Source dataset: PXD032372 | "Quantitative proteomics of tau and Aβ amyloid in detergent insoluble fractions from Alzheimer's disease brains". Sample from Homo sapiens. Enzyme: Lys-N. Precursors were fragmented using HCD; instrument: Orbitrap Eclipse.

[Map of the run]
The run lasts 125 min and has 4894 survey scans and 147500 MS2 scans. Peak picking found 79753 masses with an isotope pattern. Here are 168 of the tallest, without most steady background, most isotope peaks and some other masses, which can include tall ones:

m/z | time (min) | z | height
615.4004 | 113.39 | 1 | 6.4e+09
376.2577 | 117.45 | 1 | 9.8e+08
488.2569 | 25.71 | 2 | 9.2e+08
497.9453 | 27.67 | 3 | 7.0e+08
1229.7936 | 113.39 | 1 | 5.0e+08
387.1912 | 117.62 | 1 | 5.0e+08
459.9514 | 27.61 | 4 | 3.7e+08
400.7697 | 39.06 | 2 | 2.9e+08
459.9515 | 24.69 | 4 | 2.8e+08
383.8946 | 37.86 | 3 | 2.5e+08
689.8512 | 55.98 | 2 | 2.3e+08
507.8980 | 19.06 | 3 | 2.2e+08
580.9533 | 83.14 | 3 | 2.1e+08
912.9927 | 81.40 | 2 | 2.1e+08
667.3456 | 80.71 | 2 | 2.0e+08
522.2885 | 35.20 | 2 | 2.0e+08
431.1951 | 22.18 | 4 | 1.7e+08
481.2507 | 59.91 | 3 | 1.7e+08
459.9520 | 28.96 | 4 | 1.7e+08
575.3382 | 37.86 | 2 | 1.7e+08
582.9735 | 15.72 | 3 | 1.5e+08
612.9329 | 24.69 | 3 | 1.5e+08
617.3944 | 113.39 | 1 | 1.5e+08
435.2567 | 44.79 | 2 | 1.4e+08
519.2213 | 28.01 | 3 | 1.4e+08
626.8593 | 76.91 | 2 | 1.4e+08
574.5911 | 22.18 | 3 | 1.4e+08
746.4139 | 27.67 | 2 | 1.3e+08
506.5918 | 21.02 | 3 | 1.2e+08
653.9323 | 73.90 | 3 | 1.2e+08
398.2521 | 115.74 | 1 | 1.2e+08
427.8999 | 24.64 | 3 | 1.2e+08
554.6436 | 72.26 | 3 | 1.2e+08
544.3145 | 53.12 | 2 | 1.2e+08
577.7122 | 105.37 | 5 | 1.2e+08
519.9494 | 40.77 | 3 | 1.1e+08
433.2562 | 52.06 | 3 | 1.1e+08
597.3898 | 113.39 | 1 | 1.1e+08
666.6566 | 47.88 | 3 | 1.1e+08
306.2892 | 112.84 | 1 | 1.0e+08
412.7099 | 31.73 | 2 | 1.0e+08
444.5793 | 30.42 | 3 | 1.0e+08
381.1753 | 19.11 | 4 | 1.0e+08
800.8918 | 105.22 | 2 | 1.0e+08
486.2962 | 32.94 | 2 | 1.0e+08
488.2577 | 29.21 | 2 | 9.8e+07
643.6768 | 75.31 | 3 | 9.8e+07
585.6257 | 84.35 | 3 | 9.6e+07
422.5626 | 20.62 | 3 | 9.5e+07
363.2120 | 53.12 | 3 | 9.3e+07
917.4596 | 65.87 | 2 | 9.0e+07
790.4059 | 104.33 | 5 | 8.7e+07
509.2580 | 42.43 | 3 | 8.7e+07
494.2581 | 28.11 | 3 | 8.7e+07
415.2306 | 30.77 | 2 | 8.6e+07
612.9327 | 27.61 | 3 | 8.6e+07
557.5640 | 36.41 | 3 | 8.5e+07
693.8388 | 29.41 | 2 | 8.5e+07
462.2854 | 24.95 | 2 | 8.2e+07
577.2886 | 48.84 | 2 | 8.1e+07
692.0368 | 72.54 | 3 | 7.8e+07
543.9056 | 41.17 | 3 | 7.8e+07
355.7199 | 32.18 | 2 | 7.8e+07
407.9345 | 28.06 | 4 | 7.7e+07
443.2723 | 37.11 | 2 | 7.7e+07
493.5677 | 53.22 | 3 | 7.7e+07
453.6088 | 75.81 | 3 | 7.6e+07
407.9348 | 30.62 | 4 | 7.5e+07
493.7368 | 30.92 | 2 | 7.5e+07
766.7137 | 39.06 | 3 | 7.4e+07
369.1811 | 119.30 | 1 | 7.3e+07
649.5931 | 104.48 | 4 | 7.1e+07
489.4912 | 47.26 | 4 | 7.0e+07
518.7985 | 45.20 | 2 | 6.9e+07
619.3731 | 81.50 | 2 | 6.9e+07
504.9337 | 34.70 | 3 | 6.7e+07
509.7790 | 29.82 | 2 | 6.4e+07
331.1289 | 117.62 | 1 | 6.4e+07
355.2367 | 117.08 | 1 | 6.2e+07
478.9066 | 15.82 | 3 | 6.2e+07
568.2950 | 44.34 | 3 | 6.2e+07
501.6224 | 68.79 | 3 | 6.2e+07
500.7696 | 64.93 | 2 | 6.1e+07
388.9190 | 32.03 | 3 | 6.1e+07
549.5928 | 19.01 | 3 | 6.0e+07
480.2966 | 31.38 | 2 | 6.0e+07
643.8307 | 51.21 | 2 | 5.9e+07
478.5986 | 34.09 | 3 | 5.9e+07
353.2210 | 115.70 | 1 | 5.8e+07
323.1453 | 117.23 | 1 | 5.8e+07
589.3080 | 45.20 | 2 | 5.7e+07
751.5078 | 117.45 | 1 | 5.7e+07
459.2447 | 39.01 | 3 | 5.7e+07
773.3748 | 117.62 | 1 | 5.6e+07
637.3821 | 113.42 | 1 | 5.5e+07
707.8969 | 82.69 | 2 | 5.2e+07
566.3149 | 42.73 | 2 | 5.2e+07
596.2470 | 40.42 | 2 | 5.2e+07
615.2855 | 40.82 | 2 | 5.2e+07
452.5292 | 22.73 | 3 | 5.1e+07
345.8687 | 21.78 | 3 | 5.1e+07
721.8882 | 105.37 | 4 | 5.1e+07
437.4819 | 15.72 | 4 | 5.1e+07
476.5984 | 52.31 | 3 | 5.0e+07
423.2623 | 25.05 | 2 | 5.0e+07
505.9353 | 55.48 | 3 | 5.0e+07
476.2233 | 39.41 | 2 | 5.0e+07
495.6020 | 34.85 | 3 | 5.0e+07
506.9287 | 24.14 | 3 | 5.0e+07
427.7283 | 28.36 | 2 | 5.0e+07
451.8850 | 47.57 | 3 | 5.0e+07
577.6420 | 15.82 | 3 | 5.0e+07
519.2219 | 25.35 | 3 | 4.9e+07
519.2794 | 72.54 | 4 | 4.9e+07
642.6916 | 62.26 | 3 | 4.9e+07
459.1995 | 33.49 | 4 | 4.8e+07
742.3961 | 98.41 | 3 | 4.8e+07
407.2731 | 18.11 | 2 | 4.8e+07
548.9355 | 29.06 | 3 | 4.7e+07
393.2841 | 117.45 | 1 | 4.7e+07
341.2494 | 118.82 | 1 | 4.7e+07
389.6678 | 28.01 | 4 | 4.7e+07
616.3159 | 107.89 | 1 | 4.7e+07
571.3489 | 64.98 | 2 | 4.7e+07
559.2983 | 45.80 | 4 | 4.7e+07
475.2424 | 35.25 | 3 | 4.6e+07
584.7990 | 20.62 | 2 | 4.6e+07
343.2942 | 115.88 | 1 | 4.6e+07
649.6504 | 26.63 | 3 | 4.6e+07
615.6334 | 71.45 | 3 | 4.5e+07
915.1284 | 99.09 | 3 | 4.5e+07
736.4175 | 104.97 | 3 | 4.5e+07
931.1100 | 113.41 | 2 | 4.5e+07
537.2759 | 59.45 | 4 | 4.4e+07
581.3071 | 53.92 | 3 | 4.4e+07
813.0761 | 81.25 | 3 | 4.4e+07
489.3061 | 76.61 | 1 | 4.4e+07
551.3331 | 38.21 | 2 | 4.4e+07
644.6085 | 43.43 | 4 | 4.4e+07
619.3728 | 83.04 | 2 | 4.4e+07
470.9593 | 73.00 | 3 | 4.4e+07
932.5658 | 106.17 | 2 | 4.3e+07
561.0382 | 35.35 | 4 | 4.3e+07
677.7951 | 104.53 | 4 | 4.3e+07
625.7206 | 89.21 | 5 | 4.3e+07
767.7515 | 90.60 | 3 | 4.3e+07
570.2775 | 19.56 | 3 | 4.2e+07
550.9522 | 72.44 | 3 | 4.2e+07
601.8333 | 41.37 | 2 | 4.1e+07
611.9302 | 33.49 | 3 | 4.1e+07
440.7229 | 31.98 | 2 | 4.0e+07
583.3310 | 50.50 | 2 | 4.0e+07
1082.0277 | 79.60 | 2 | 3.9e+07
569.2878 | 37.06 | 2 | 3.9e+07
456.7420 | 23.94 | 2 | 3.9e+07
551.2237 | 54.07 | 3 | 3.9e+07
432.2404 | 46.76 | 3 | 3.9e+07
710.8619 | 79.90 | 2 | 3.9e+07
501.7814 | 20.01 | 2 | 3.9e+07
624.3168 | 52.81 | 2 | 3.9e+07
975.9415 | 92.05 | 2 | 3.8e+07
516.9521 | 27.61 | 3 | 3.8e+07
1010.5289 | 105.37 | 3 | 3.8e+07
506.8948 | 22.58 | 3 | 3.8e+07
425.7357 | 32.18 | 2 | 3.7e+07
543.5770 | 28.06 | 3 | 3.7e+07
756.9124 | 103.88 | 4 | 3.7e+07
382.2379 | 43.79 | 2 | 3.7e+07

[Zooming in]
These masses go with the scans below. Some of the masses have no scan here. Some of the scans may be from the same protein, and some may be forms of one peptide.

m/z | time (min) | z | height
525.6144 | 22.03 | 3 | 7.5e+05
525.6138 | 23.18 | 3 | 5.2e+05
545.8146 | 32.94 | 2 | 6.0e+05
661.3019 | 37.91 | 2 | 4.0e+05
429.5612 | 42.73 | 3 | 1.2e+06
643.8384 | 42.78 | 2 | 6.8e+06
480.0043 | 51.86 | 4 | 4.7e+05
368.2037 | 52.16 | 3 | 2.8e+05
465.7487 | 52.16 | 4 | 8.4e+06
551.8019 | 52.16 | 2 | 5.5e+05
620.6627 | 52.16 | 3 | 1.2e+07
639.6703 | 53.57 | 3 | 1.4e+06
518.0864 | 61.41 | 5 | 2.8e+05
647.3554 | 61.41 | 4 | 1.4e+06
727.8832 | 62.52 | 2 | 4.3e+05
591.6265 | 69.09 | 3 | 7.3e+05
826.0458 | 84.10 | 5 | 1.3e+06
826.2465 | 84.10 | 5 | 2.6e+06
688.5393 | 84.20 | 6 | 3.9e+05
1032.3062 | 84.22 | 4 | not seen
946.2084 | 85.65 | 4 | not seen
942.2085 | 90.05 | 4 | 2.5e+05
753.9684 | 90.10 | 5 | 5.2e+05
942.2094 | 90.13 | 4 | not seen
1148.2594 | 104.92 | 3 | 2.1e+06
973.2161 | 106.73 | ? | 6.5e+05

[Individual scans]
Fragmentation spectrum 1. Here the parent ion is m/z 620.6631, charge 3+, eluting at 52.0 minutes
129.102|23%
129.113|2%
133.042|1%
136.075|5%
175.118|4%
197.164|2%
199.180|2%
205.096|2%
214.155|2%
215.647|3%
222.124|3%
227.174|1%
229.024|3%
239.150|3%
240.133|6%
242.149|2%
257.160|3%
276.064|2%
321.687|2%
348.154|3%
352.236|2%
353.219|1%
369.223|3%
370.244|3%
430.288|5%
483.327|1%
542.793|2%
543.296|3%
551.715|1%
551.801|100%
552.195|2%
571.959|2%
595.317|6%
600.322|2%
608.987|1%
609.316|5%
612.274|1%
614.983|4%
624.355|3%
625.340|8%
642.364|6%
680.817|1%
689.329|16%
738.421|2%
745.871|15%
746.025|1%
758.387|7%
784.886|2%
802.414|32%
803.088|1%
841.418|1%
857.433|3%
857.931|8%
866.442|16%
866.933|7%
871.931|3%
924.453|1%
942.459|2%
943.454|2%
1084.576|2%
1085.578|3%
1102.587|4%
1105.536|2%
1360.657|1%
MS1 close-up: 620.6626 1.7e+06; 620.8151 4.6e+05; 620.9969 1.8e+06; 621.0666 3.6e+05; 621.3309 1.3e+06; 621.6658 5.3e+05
Peak labels: 175.118 = y1 +R; 430.288 = y3 +RV; 215.647 = y3++; 642.364 = y5 +PD; 321.687 = y5++; 1102.587 = y9; 551.801 = y9++; 609.316 = y10++ +D; 689.329 = y11++ +C(cam); 745.871 = y12++ +I; 802.414 = y13++ +L; 866.442 = y14++ +Q; 257.160 = b2 +KQ; 370.244 = b3 +L; 483.327 = b4 +I; 758.387 = b6 +C(cam)D; 942.459 = b8 +PS; 1105.536 = b9 +Y; 624.355 = y5-H2O; 738.421 = y6-NH3; 369.223 = y6-H2O++; 1084.576 = y9-H2O; 1085.578 = y9-NH3; 542.793 = y9-H2O++; 680.817 = y11-NH3++; 857.433 = y14-H2O++; 857.931 = y14-NH3++; 239.150 = b2-H2O; 240.133 = b2-NH3; 352.236 = b3-H2O; 353.219 = b3-NH3; 625.340 = b5-H2O; 924.453 = b8-H2O; 614.983 = parent-NH3+++; 199.180 = int. LI-CO; 214.155 = int. QL-CO; 227.174 = int. LI; 242.149 = int. QL; 276.064 = int. C(cam)D; 348.154 = int. PSY; 129.113 = R immonium; 133.042 = C(cam) immonium; 136.075 = Y immonium; 543.296 = y9-H2O++ M+1
Top candidate: KQLIC(cam)DPSYIPDRVR (confidence 99%)

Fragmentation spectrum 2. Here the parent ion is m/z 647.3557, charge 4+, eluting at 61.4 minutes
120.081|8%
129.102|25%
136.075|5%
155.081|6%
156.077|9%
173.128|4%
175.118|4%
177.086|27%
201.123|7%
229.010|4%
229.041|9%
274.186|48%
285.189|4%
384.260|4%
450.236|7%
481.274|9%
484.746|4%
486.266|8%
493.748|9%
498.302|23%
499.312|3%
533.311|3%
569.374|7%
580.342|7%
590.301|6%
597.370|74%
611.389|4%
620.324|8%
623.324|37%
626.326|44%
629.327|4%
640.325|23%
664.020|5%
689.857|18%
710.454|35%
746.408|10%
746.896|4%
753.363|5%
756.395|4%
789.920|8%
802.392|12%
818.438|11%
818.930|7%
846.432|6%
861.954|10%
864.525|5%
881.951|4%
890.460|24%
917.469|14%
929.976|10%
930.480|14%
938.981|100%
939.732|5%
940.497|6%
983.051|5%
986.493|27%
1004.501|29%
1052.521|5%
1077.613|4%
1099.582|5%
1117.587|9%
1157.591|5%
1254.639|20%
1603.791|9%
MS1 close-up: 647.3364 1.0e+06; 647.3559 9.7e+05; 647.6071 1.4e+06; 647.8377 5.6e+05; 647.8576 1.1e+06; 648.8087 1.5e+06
Peak labels: 175.118 = y1 +R; 274.186 = y2 +V; 486.266 = y4 +PD; 623.324 = y5 +H; 640.325 = y11++; 689.857 = y12++ +V; 746.408 = y13++ +L; 789.920 = y14++ +S; 818.438 = y15++ +G; 861.954 = y16++ +S; 890.460 = y17++ +G; 938.981 = y18++ +P; 626.326 = y18+++; 664.020 = y19+++ +L; 285.189 = b3 +KGV; 384.260 = b4 +V; 498.302 = b5 +N; 597.370 = b6 +V; 710.454 = b7 +L; 864.525 = b9 +PG; 881.951 = y17-NH3++; 929.976 = y18-H2O++; 930.480 = y18-NH3++; 481.274 = b5-NH3; 580.342 = b6-NH3; 1077.613 = b12-H2O; 569.374 = a6; 155.081 = int. PG; 173.128 = int. SL-CO; 201.123 = int. SL
Top candidate: KGVVNVLPGSGSLVGQRLSDHPDVR (confidence 99%)
Probably mixed in: KYQLDPTASISA/2 at m/z 647.34, with 177.086 = y2; 846.432 = b7; 917.469 = b8; 1004.501 = b9; 1117.587 = b10

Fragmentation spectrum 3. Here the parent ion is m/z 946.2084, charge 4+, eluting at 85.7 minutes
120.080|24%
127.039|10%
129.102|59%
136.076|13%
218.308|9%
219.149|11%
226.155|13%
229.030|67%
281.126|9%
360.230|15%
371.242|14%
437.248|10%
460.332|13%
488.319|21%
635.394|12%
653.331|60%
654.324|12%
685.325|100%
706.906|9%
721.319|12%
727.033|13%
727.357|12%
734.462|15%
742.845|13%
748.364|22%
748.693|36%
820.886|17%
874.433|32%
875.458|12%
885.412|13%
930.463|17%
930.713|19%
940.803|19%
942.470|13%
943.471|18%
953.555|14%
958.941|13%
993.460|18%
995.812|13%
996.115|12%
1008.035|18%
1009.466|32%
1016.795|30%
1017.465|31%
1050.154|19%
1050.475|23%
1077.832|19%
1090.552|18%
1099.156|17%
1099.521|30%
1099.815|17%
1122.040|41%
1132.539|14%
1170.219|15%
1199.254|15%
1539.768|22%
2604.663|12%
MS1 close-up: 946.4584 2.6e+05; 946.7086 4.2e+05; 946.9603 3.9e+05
Peak labels: 437.248 = y3 +VYR; 685.325 = y11++; 742.845 = y12++ +D; 820.886 = y14++ +GV; 885.412 = y15++ +E; 958.941 = y16++ +F; 1009.466 = y17++ +T; 1122.040 = y19++ +PK; 748.364 = y19+++; 1016.795 = y26+++; 488.319 = b4; 635.394 = b5 +F; 734.462 = b6 +V; 1539.768 = b13; 653.331 = y11-CH4SO++; 371.242 = b3-H2O; 874.433 = b15-NH3++; 360.230 = int. FLV; 120.080 = F immonium; 136.076 = Y immonium; 748.693 = y19+++ M+1
Top candidate: KFLVFVANFDENDPKTFEGVDPQTTSM(ox)RDVYR (confidence 90%)

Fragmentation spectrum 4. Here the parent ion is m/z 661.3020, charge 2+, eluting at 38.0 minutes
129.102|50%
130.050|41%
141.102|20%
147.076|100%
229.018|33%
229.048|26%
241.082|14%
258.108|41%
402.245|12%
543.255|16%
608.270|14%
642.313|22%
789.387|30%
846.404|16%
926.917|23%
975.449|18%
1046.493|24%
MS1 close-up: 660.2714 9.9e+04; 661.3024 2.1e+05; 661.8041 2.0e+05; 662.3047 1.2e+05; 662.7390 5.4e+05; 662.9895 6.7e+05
Peak labels: 147.076 = y1 +Q; 543.255 = b4; 642.313 = b5 +V; 789.387 = b6 +F; 846.404 = b7 +G; 975.449 = b8 +E; 1046.493 = b9 +A; 130.050 = y1-NH3; 258.108 = y2-H2O
Top candidate: KQND(cam)VFGEAEQ (confidence 65%)

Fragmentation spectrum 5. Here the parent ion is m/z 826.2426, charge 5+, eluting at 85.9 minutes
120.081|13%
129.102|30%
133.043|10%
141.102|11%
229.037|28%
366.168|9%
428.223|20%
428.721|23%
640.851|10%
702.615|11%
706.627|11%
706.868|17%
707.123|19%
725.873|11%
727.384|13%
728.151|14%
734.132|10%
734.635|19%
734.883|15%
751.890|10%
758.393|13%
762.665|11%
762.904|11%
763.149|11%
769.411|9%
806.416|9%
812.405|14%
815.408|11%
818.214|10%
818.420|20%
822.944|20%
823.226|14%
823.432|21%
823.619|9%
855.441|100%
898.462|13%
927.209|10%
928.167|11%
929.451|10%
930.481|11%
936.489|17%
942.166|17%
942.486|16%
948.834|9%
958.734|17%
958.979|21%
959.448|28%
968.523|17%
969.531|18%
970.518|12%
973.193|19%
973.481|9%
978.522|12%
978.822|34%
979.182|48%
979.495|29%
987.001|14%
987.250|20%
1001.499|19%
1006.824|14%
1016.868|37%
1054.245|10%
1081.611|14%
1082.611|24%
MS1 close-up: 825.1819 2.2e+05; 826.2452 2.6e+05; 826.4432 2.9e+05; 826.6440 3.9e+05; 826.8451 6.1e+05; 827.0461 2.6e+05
Peak labels: 758.393 = y6; 855.441 = y7 +P; 428.223 = y7++; 968.523 = y8 +I; 1081.611 = y9 +I; 978.522 = b26+++; 120.081 = b3-H2O++; 133.043 = C(cam) immonium; 969.531 = y8 M+1
Top candidate: KAGQVIRIIC(cam)ILSHPIKN(deam)TNDANSC(cam)QIIIPQNQVNR (confidence 15%); or KAGQVIRIIC(cam)ILSHPIKNTN(deam)DANSC(cam)QIIIPQNQVNR (confidence 15%); or KAGQVIRIIC(cam)ILSHPIKNTNDAN(deam)SC(cam)QIIIPQNQVNR (confidence 15%); or KAGQ(deam)VIRIIC(cam)ILSHPIKNTNDANSC(cam)QIIIPQNQVNR (confidence 5%)

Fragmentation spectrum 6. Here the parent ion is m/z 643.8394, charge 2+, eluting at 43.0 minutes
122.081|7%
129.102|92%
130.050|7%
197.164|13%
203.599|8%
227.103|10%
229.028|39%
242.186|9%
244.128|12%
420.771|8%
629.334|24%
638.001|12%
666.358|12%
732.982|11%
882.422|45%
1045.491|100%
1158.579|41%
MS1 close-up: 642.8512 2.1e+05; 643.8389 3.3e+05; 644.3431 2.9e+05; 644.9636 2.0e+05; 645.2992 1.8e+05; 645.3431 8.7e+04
Peak labels: 666.358 = y6; 882.422 = y8 +SE; 1045.491 = y9 +Y; 1158.579 = y10 +L; 242.186 = b2 +KL
Top candidate: KLYSESLARYG (confidence 90%)

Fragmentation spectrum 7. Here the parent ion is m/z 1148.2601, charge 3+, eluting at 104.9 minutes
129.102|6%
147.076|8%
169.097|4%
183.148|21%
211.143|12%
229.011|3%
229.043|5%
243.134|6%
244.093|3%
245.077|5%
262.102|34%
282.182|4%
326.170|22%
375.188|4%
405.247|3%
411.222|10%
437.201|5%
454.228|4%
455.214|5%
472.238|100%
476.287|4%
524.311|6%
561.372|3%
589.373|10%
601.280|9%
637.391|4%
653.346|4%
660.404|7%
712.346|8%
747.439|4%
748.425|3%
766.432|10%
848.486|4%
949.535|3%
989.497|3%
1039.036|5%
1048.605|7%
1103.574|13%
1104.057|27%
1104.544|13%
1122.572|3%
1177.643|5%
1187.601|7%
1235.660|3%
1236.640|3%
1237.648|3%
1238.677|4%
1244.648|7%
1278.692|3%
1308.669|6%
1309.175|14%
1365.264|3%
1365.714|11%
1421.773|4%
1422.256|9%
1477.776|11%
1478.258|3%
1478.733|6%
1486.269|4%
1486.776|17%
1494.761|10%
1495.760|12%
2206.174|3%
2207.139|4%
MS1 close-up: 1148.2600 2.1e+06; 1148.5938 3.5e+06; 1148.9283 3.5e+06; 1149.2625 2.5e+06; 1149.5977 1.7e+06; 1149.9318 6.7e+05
Peak labels: 147.076 = y1 +Q; 262.102 = y2 +D; 375.188 = y3 +I; 472.238 = y4 +P; 601.280 = y5 +E; 1237.648 = y11; 405.247 = b3 +KYI; 476.287 = b4 +A; 589.373 = b5 +I; 660.404 = b6 +A; 747.439 = b7 +S; 848.486 = b8 +T; 949.535 = b9 +T; 1048.605 = b10 +V; 1177.643 = b11 +E; 1278.692 = b12 +T; 1494.761 = b14 +TD; 989.497 = b18++; 1039.036 = b19++ +V; 1103.574 = b20++ +E; 1187.601 = b22++ +PA; 1308.669 = b24++ +LE; 1486.269 = b27++ +LLE; 244.093 = y2-H2O; 245.077 = y2-NH3; 454.228 = y4-H2O; 455.214 = y4-NH3; 1477.776 = b27-NH3++; 561.372 = a5; 169.097 = int. PA; 183.148 = int. PI-CO; 211.143 = int. PI; 243.134 = int. LE; 282.182 = int. PAL; 326.170 = int. VEP; 411.222 = int. EPAL; 637.391 = int. PALELL; 712.346 = int. PEKEVE; 1309.175 = b24++ M+1; 1495.760 = b14 M+1
Top candidate: KYIAIASTTVETTDPEKEVEPALELLEPIDQ (confidence 99%)

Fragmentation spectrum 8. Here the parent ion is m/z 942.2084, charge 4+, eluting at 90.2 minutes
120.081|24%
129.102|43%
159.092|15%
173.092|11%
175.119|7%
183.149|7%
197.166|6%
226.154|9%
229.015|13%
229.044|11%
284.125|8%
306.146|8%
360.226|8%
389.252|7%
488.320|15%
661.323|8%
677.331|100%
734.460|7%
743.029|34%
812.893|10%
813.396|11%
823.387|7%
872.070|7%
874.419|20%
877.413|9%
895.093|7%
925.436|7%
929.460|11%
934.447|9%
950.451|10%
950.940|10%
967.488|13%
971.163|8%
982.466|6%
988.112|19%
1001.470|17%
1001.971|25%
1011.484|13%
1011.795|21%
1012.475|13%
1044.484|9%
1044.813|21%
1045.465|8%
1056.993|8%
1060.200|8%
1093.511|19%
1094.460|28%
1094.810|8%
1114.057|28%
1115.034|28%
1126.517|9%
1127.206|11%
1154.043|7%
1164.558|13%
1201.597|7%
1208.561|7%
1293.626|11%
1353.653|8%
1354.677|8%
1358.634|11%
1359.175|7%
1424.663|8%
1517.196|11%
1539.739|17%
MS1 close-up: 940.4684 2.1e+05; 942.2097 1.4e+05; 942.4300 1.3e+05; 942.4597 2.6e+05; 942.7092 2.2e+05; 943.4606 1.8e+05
Against scan 3, the neutral mass is about 16.00 Da lighter. Recurring here: that scan's b4, b6 and b13. Shifted by that mass, divided by the ion's charge: scan 3's y11++ to 677.331, y14++ to 812.893, y15++ to 877.413, y16++ to 950.940, y17++ to 1001.470.
Peak labels: 175.119 = y1 +R; 1353.653 = y11; 677.331 = y11++; 812.893 = y14++ +GVD; 877.413 = y15++ +E; 950.940 = y16++ +F; 1001.470 = y17++ +T; 1114.057 = y19++ +PK; 743.029 = y19+++; 1044.484 = y27+++; 1093.511 = y28+++ +F; 1126.517 = y29+++ +V; 389.252 = b3 +KFL; 488.320 = b4 +V; 734.460 = b6 +FV; 1539.739 = b13; 1056.993 = y18-NH3++; 1293.626 = b11-NH3; 360.226 = int. FLV; 120.081 = F immonium; 813.396 = y14++ M+1; 1001.971 = y17++ M+1; 1044.813 = y27+++ M+1
Top candidate: KFLVFVANFDENDPKTFEGVDPQTTSMRDVYR (confidence 90%)

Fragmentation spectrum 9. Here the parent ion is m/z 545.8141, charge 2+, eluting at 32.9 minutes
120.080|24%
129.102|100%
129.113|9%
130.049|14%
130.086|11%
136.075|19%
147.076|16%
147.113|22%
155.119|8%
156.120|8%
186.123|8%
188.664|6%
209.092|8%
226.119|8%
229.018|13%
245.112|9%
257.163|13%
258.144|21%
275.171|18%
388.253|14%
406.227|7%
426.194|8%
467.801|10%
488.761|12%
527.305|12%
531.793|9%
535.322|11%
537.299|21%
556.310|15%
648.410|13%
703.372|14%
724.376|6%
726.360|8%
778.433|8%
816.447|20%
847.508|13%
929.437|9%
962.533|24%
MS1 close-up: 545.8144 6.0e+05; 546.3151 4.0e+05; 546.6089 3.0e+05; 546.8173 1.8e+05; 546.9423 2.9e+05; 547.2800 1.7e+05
Peak labels: 147.113 = y1 +K; 275.171 = y2 +Q; 388.253 = y3 +I; 535.322 = y4 +F; 648.410 = y5 +I; 847.508 = y7 +AQ; 962.533 = y8 +D; 556.310 = b5; 703.372 = b6 +F; 816.447 = b7 +I; 129.102 = y1-H2O; 130.086 = y1-NH3; 257.163 = y2-H2O; 258.144 = y2-NH3; 226.119 = b2-H2O; 426.194 = b4-NH3; 537.299 = parent-NH3++; 120.080 = F immonium
Top candidate: KDAQIFIQK (confidence 75%); or KDAQLFIQK (confidence 25%)

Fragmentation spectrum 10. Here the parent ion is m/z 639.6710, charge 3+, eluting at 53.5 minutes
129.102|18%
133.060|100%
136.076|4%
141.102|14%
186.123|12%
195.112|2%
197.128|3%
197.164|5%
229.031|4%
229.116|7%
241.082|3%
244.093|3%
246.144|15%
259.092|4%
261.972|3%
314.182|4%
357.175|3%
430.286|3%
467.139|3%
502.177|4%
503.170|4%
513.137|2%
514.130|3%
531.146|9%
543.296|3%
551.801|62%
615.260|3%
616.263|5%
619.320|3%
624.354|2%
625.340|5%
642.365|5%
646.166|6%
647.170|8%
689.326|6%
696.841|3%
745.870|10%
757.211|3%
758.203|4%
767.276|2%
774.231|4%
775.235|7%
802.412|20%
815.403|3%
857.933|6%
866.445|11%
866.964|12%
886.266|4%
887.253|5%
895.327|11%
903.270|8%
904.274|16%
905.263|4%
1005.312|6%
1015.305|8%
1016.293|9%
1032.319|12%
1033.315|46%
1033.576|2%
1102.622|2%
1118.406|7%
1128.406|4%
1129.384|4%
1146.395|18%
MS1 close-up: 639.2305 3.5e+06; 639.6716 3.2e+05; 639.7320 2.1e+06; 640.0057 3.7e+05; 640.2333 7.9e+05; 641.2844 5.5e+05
Against scan 1, this peptide measures about 57.02 Da heavier. The peaks in common include scan 1's y3, y5, y9++, y11++, y12++, y13++ and y14++. Moved by the same mass: that scan's b2 to 314.182, b6 to 815.403.
Peak labels: 430.286 = y3 +RVR; 642.365 = y5 +PD; 551.801 = y9++; 689.326 = y11++ +C(cam)D; 745.870 = y12++ +I; 802.412 = y13++ +L; 866.445 = y14++ +Q; 314.182 = b2 +K(cam)Q; 815.403 = b6; 624.354 = y5-H2O; 625.340 = y5-NH3; 857.933 = y14-NH3++; 136.076 = Y immonium
Top candidate: K(cam)QLIC(cam)DPSYIPDRVR (confidence 80%); or (cam)-KQLIC(cam)DPSYIPDRVR (confidence 10%)

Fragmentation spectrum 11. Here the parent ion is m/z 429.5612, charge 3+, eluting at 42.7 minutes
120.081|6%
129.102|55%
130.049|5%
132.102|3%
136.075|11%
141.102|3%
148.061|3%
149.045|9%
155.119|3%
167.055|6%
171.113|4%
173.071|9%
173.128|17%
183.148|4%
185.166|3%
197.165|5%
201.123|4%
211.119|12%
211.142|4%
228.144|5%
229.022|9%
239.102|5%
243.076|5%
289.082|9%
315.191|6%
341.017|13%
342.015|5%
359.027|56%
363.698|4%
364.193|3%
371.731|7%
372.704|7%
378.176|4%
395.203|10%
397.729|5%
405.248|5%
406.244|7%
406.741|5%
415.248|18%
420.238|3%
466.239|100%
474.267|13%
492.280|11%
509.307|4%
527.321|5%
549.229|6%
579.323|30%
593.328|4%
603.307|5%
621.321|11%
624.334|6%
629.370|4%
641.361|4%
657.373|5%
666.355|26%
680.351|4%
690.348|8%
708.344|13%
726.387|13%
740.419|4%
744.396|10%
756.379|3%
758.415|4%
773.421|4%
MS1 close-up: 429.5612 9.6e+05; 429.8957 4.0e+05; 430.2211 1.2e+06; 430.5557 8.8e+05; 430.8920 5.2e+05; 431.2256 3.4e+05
Peak labels: 239.102 = y2 +YG; 395.203 = y3 +R; 466.239 = y4 +A; 579.323 = y5 +L; 666.355 = y6 +S; 405.248 = b3 +KLY; 492.280 = b4 +S; 621.321 = b5 +E; 378.176 = y3-NH3; 474.267 = b4-H2O; 603.307 = b5-H2O; 690.348 = b6-H2O; 593.328 = a5; 136.075 = Y immonium
Top candidate: KLYSESLARYG (confidence 99%)

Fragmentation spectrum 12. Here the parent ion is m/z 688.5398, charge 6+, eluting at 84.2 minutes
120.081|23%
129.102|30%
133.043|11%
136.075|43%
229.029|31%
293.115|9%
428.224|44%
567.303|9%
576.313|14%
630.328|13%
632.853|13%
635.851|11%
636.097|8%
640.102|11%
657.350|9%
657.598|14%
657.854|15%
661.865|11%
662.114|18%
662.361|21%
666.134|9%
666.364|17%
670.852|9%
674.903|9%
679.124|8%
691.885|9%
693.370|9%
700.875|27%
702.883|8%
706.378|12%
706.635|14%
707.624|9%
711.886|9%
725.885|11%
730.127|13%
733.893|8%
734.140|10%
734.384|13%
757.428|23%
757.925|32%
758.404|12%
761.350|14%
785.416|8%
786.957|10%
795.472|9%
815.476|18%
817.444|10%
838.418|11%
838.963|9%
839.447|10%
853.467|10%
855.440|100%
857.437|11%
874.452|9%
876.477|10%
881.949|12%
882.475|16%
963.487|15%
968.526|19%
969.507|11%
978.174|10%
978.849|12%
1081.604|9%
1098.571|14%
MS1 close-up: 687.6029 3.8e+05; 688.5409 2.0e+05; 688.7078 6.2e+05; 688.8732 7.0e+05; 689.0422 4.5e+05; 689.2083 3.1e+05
Peak labels: 630.328 = y5; 855.440 = y7 +PQ; 428.224 = y7++; 968.526 = y8 +I; 1081.604 = y9 +I; 785.416 = y13++; 795.472 = b14++; 978.174 = b26+++; 838.418 = y7-NH3; 120.081 = b3-H2O++; 674.903 = b12-NH3++; 786.957 = b14-NH3++; 133.043 = C(cam) immonium
Top candidate: KAGQVIRIIC(cam)ILSHPIKNTNDANSC(cam)QIIIPQNQVNR (confidence 60%)

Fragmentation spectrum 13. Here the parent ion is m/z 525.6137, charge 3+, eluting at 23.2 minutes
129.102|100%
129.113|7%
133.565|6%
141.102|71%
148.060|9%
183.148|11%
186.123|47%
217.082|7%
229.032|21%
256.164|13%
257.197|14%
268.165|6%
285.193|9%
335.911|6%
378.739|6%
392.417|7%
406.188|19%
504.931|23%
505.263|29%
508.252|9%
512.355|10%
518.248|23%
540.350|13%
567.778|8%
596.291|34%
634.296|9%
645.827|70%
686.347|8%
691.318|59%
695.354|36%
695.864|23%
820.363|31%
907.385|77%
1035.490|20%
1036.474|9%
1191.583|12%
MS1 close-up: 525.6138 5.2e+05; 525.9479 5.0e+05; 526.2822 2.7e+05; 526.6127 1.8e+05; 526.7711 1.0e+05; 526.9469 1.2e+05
Peak labels: 406.188 = y3 +ARC(cam); 505.263 = y4 +V; 634.296 = y5 +E; 691.318 = y6 +G; 820.363 = y7 +E; 907.385 = y8 +S; 1035.490 = y9 +K; 518.248 = y9++; 567.778 = y10++ +V; 1191.583 = y11 +G; 596.291 = y11++; 645.827 = y12++ +V; 695.354 = y13++ +V; 186.123 = b2 +GK; 285.193 = b3 +V; 540.350 = b6 +VGV; 686.347 = y13-H2O++; 268.165 = b3-NH3; 257.197 = a3; 512.355 = a6; 217.082 = int. SE; 256.164 = int. VVG; 129.113 = R immonium
Top candidate: GKVVGVKSEGEVARC(cam) (confidence 85%)

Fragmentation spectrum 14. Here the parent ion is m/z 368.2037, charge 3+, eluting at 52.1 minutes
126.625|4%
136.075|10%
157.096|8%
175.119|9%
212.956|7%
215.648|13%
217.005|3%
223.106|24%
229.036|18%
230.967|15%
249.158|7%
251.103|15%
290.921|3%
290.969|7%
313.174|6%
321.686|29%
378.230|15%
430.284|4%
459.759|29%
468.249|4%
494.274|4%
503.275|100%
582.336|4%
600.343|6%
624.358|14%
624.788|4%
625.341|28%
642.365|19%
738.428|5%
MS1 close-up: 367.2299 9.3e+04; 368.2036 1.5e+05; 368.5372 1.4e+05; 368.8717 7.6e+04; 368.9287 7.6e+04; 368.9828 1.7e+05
Compared with scan 1, this peptide measures about 757.38 Da lighter. The two peak together, so the shorter may have broken off the longer in the ion source. Recurring here: that scan's y1, y3, y3++, y5 and y5++.
Peak labels: 175.119 = y1 +R; 430.284 = y3 +RV; 215.648 = y3++; 642.365 = y5 +PD; 321.686 = y5++; 378.230 = y6++ +I; 459.759 = y7++ +Y; 503.275 = y8++ +S; 624.358 = y5-H2O; 625.341 = y5-NH3; 313.174 = y5-NH3++; 738.428 = y6-NH3; 494.274 = y8-H2O++; 157.096 = a2; 223.106 = int. SY-CO; 251.103 = int. SY; 136.075 = Y immonium
Top candidate: PSYIPDRVR (confidence 99%)

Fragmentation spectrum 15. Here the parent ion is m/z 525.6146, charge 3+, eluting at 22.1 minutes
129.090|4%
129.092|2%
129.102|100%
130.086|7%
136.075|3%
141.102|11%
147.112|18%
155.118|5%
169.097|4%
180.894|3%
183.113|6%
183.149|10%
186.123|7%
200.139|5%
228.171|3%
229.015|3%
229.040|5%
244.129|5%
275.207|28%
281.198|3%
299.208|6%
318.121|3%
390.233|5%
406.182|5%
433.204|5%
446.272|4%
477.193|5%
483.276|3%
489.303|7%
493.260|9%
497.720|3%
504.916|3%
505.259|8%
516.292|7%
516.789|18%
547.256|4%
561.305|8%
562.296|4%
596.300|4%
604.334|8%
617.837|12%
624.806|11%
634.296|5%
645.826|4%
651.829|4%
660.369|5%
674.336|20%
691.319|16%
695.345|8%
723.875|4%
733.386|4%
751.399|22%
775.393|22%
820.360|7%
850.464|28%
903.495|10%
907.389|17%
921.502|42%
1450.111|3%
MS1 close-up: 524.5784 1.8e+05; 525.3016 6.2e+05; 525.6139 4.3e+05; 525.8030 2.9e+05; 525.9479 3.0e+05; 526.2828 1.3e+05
Same precursor as scan 13. A modification may sit on another residue here, which would move the fragments between the two sites. Recurring here: that scan's y3, y4, y5, y6, y7 and y8.
Peak labels: 406.182 = y3 +ARC(cam); 505.259 = y4 +V; 634.296 = y5 +E; 691.319 = y6 +G; 820.360 = y7 +E; 907.389 = y8 +S; 596.300 = y10++ +VK(cam); 624.806 = y11++ +G; 674.336 = y12++ +V; 723.875 = y13++ +V; 228.171 = b2 +KV; 318.121 = y2-NH3; 155.118 = b3-H2O++
Top candidate: KVVGVK(cam)SEGEVARC(cam) (confidence 70%)

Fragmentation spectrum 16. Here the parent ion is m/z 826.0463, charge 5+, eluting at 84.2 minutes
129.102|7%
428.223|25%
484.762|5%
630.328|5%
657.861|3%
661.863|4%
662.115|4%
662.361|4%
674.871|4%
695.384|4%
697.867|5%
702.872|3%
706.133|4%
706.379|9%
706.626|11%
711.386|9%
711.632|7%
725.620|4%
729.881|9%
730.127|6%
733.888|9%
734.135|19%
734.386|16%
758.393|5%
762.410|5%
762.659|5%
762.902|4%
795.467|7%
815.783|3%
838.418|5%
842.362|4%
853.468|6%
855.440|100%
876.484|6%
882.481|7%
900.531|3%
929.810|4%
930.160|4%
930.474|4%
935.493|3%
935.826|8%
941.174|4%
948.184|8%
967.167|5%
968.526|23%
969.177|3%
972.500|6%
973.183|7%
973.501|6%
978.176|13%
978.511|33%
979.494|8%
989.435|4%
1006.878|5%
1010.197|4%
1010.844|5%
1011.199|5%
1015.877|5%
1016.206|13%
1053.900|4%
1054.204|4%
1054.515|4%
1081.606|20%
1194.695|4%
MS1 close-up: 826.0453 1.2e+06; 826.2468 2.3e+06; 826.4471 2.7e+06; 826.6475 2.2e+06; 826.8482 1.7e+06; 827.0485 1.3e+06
Peak labels: 630.328 = y5; 758.393 = y6 +Q; 855.440 = y7 +P; 428.223 = y7++; 968.526 = y8 +I; 484.762 = y8++; 1081.606 = y9 +I; 1194.695 = y10 +I; 795.467 = b14++; 900.531 = b16++ +PI; 935.493 = b25+++; 978.176 = b26+++ +Q; 1015.877 = b27+++ +I; 838.418 = y7-NH3; 935.826 = b25+++ M+1; 978.511 = b26+++ M+1; 1016.206 = b27+++ M+1
Top candidate: KAGQVIRIIC(cam)ILSHPIKNTNDANSC(cam)QIIIPQNQVNR (confidence 90%)

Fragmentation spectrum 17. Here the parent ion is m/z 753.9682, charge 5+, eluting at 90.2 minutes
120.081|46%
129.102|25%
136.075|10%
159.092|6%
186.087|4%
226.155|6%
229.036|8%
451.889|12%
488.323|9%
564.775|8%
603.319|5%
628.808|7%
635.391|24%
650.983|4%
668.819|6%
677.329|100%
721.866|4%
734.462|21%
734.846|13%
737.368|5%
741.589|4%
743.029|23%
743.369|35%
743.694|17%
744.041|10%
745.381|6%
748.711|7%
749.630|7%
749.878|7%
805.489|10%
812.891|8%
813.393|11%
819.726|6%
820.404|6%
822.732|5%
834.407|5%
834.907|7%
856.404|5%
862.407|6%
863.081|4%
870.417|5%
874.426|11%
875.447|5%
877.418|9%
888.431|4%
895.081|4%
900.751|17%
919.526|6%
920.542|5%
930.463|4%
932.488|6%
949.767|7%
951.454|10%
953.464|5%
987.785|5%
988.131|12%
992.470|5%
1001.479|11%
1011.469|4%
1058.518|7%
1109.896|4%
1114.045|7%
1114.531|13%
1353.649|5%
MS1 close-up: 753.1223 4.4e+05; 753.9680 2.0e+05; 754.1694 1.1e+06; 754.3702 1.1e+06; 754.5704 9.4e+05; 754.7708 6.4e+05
The same neutral mass as scan 8, in a different charge state and at about the same time. Recurring here: scan 8's b6, y11, y11++, y14++, y15++, y17++, y19++ and y19+++.
Peak labels: 564.775 = y9++; 628.808 = y10++ +Q; 1353.649 = y11 +P; 677.329 = y11++; 451.889 = y11+++; 734.846 = y12++ +D; 812.891 = y14++ +GV; 877.418 = y15++ +E; 1001.479 = y17++ +TF; 1114.045 = y19++ +PK; 743.029 = y19+++; 862.407 = y22+++ +END; 900.751 = y23+++ +D; 949.767 = y24+++ +F; 987.785 = y25+++ +N; 1011.469 = y26+++ +A; 488.323 = b4; 635.391 = b5 +F; 734.462 = b6 +V; 805.489 = b7 +A; 919.526 = b8 +N; 668.819 = y11-NH3++; 992.470 = y17-H2O++; 874.426 = b15-NH3++; 186.087 = int. AN; 226.155 = int. PK; 120.081 = F immonium; 136.075 = Y immonium; 743.369 = y19+++ M+1; 813.393 = y14++ M+1
Top candidate: KFLVFVANFDENDPKTFEGVDPQTTSMRDVYR (confidence 90%)

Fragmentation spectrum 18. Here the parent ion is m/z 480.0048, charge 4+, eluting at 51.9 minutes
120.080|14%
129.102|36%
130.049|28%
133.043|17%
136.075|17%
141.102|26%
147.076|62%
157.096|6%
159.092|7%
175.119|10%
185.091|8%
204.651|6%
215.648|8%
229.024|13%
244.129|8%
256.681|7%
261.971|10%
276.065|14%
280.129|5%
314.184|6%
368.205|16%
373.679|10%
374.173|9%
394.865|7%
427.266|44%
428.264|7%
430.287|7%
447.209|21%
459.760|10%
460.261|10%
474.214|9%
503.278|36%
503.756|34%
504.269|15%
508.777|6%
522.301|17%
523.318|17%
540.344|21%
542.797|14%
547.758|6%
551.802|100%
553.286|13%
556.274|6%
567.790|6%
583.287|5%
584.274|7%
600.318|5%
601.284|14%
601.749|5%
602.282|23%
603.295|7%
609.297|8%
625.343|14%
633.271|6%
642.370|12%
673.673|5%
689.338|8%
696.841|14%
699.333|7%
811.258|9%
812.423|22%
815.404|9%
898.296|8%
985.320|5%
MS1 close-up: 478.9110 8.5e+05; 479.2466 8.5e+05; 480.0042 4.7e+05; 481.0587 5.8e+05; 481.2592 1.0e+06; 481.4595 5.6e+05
Peak labels: 175.119 = y1 +R; 430.287 = y3 +RV; 215.648 = y3++; 642.370 = y5 +PD; 459.760 = y7++ +YI; 503.278 = y8++ +S; 551.802 = y9++ +P; 368.205 = y9+++; 689.338 = y11++ +C(cam)D; 314.184 = b2 +(cam)-KQ; 427.266 = b3 +L; 540.344 = b4 +I; 815.404 = b6 +C(cam)D; 625.343 = y5-NH3; 542.797 = y9-H2O++; 600.318 = y10-H2O++; 523.318 = b4-NH3; 133.043 = C(cam) immonium; 136.075 = Y immonium; 460.261 = y7++ M+1
Top candidate: (cam)-KQLIC(cam)DPSYIPDRVR (confidence 20%); or K(cam)QLIC(cam)DPSYIPDRVR (confidence 15%)

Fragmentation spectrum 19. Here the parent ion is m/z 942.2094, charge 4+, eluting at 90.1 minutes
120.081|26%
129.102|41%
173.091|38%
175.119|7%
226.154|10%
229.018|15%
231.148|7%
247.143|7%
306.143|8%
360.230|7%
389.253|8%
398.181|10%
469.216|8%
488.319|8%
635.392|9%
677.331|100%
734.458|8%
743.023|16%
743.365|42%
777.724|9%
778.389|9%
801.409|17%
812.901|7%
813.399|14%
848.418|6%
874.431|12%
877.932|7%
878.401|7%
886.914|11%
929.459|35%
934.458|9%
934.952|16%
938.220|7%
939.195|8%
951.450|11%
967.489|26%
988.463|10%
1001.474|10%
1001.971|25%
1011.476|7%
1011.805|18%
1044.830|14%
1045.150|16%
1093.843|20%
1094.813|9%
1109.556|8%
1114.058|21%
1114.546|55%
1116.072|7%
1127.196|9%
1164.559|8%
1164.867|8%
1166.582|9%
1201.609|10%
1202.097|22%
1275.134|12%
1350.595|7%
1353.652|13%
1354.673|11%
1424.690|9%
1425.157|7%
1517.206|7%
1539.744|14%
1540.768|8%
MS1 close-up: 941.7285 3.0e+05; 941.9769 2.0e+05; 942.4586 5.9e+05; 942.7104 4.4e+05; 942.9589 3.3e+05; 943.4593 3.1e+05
Same neutral mass as scan 17, in a different charge state and at about the same time. The peaks in common include scan 17's b6, y11, y11++, y14++, y17++, y19++, y19+++ and y26+++.
Peak labels: 175.119 = y1 +R; 1353.652 = y11; 677.331 = y11++; 812.901 = y14++ +GVD; 1001.474 = y17++ +TFE; 1114.058 = y19++ +PK; 743.023 = y19+++; 1350.595 = y23++; 1011.476 = y26+++ +ANF; 389.253 = b3 +KFL; 488.319 = b4 +V; 635.392 = b5 +F; 734.458 = b6 +V; 1539.744 = b13; 874.431 = b15-NH3++; 360.230 = int. FLV; 120.081 = F immonium; 813.399 = y14++ M+1; 1011.805 = y26+++ M+1
Top candidate: KFLVFVANFDENDPKTFEGVDPQTTSMRDVYR (confidence 90%)

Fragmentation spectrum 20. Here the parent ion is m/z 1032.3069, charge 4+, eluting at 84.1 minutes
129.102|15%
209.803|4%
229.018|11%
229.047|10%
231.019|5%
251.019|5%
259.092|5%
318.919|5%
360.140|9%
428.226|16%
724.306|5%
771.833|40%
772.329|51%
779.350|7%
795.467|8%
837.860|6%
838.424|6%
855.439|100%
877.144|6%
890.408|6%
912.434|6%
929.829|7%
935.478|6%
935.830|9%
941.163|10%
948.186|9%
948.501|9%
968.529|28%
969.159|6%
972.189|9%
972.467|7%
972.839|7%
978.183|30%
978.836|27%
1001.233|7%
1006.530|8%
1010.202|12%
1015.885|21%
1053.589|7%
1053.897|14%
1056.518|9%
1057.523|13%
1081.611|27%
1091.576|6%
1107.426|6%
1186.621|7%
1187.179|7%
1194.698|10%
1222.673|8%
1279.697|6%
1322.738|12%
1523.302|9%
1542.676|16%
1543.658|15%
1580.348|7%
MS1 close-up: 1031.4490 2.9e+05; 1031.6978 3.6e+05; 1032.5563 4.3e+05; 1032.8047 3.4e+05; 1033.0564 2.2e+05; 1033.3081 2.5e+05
Same neutral mass as scan 16, in a different charge state and at about the same time. Shared peaks include scan 16's b14++, b26+++, b27+++, y7, y7++, y8, y9 and y10.
Peak labels: 855.439 = y7; 428.226 = y7++; 968.529 = y8 +I; 1081.611 = y9 +I; 1194.698 = y10 +I; 1322.738 = y11 +Q; 935.478 = y16++; 795.467 = b14++; 978.183 = b26+++; 1523.302 = b27++ +I; 1015.885 = b27+++; 1053.589 = b28+++ +I; 838.424 = y7-NH3
Top candidate: KAGQVIRIIC(cam)ILSHPIKNTNDANSC(cam)QIIIPQNQVNR (confidence 60%)

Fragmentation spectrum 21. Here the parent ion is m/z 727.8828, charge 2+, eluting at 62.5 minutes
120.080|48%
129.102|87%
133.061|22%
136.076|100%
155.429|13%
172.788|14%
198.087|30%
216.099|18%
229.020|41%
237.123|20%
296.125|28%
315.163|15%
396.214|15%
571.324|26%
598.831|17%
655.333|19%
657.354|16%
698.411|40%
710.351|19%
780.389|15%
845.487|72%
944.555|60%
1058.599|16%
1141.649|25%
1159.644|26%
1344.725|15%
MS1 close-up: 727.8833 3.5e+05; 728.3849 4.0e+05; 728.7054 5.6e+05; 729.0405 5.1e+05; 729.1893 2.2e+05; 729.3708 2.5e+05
Peak labels: 133.061 = y1 +N; 296.125 = y2 +Y; 845.487 = b8; 944.555 = b9 +V; 1058.599 = b10 +N; 1159.644 = b11 +T; 571.324 = b11-H2O++; 198.087 = int. NT-H2O; 216.099 = int. NT; 315.163 = int. VNT; 120.080 = F immonium; 136.076 = Y immonium
Top candidate: KLQAGTVFVNTYN (confidence 99%)

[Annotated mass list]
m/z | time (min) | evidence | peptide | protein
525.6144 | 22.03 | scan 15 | KVVGVK(cam)SEGEVARC(cam) (uncertain) | GDI1, if the peptide is right
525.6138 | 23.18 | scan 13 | GKVVGVKSEGEVARC(cam) | -
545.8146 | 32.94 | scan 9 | KDAQIFIQK (I or L uncertain) | CAT
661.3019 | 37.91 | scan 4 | KQND(cam)VFGEAEQ (uncertain) | GDI1, if the peptide is right
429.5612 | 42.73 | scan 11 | KLYSESLARYG | GDI1 (or a close relative)
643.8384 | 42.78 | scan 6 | KLYSESLARYG | GDI1 (or a close relative)
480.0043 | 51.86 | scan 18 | (cam)-KQLIC(cam)DPSYIPDRVR (only a guess) | GDI1, if the peptide is right
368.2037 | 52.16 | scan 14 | PSYIPDRVR | GDI1
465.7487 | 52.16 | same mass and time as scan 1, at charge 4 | KQLIC(cam)DPSYIPDRVR | GDI1
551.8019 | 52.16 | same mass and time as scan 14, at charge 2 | PSYIPDRVR | GDI1
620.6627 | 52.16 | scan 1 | KQLIC(cam)DPSYIPDRVR | GDI1
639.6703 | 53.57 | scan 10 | K(cam)QLIC(cam)DPSYIPDRVR (site uncertain) | GDI1
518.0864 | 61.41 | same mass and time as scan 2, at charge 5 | KGVVNVLPGSGSLVGQRLSDHPDVR | ALDH1L1
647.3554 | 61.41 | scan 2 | KGVVNVLPGSGSLVGQRLSDHPDVR | ALDH1L1
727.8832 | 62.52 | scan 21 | KLQAGTVFVNTYN | ALDH1L1
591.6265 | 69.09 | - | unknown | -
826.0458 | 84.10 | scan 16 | KAGQVIRIIC(cam)ILSHPIKNTNDANSC(cam)QIIIPQNQVNR | GDI1
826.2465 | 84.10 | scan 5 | KAGQVIRIIC(cam)ILSHPIKN(deam)TNDANSC(cam)QIIIPQNQVNR (only a guess) | GDI1, if the peptide is right
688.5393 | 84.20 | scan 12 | KAGQVIRIIC(cam)ILSHPIKNTNDANSC(cam)QIIIPQNQVNR (uncertain) | GDI1, if the peptide is right
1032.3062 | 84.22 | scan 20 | KAGQVIRIIC(cam)ILSHPIKNTNDANSC(cam)QIIIPQNQVNR (uncertain) | GDI1, if the peptide is right
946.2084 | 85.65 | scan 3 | KFLVFVANFDENDPKTFEGVDPQTTSM(ox)RDVYR | GDI1
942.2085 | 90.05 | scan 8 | KFLVFVANFDENDPKTFEGVDPQTTSMRDVYR | GDI1
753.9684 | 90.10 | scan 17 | KFLVFVANFDENDPKTFEGVDPQTTSMRDVYR | GDI1
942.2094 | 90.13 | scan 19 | KFLVFVANFDENDPKTFEGVDPQTTSMRDVYR | GDI1
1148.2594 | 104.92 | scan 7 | KYIAIASTTVETTDPEKEVEPALELLEPIDQ | GDI1
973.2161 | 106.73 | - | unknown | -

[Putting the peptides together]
- Scans 1, 3, 6, 7, 8, 10, 11, 14, 16, 17 and 19: 6 peptides of Rab GDP dissociation inhibitor alpha (GDI1, P31150). These scans cover residues 142-173, 210-220, 278-328 and 348-378 of its 447 residues. 1 of the peptides could also come from a close relative. Scans 4, 5, 12, 15, 18 and 20 may belong here too.
- Scans 2 and 21: 2 peptides of Cytosolic 10-formyltetrahydrofolate dehydrogenase (ALDH1L1, O75891). These scans cover residues 620-644 and 852-864 of its 902 residues.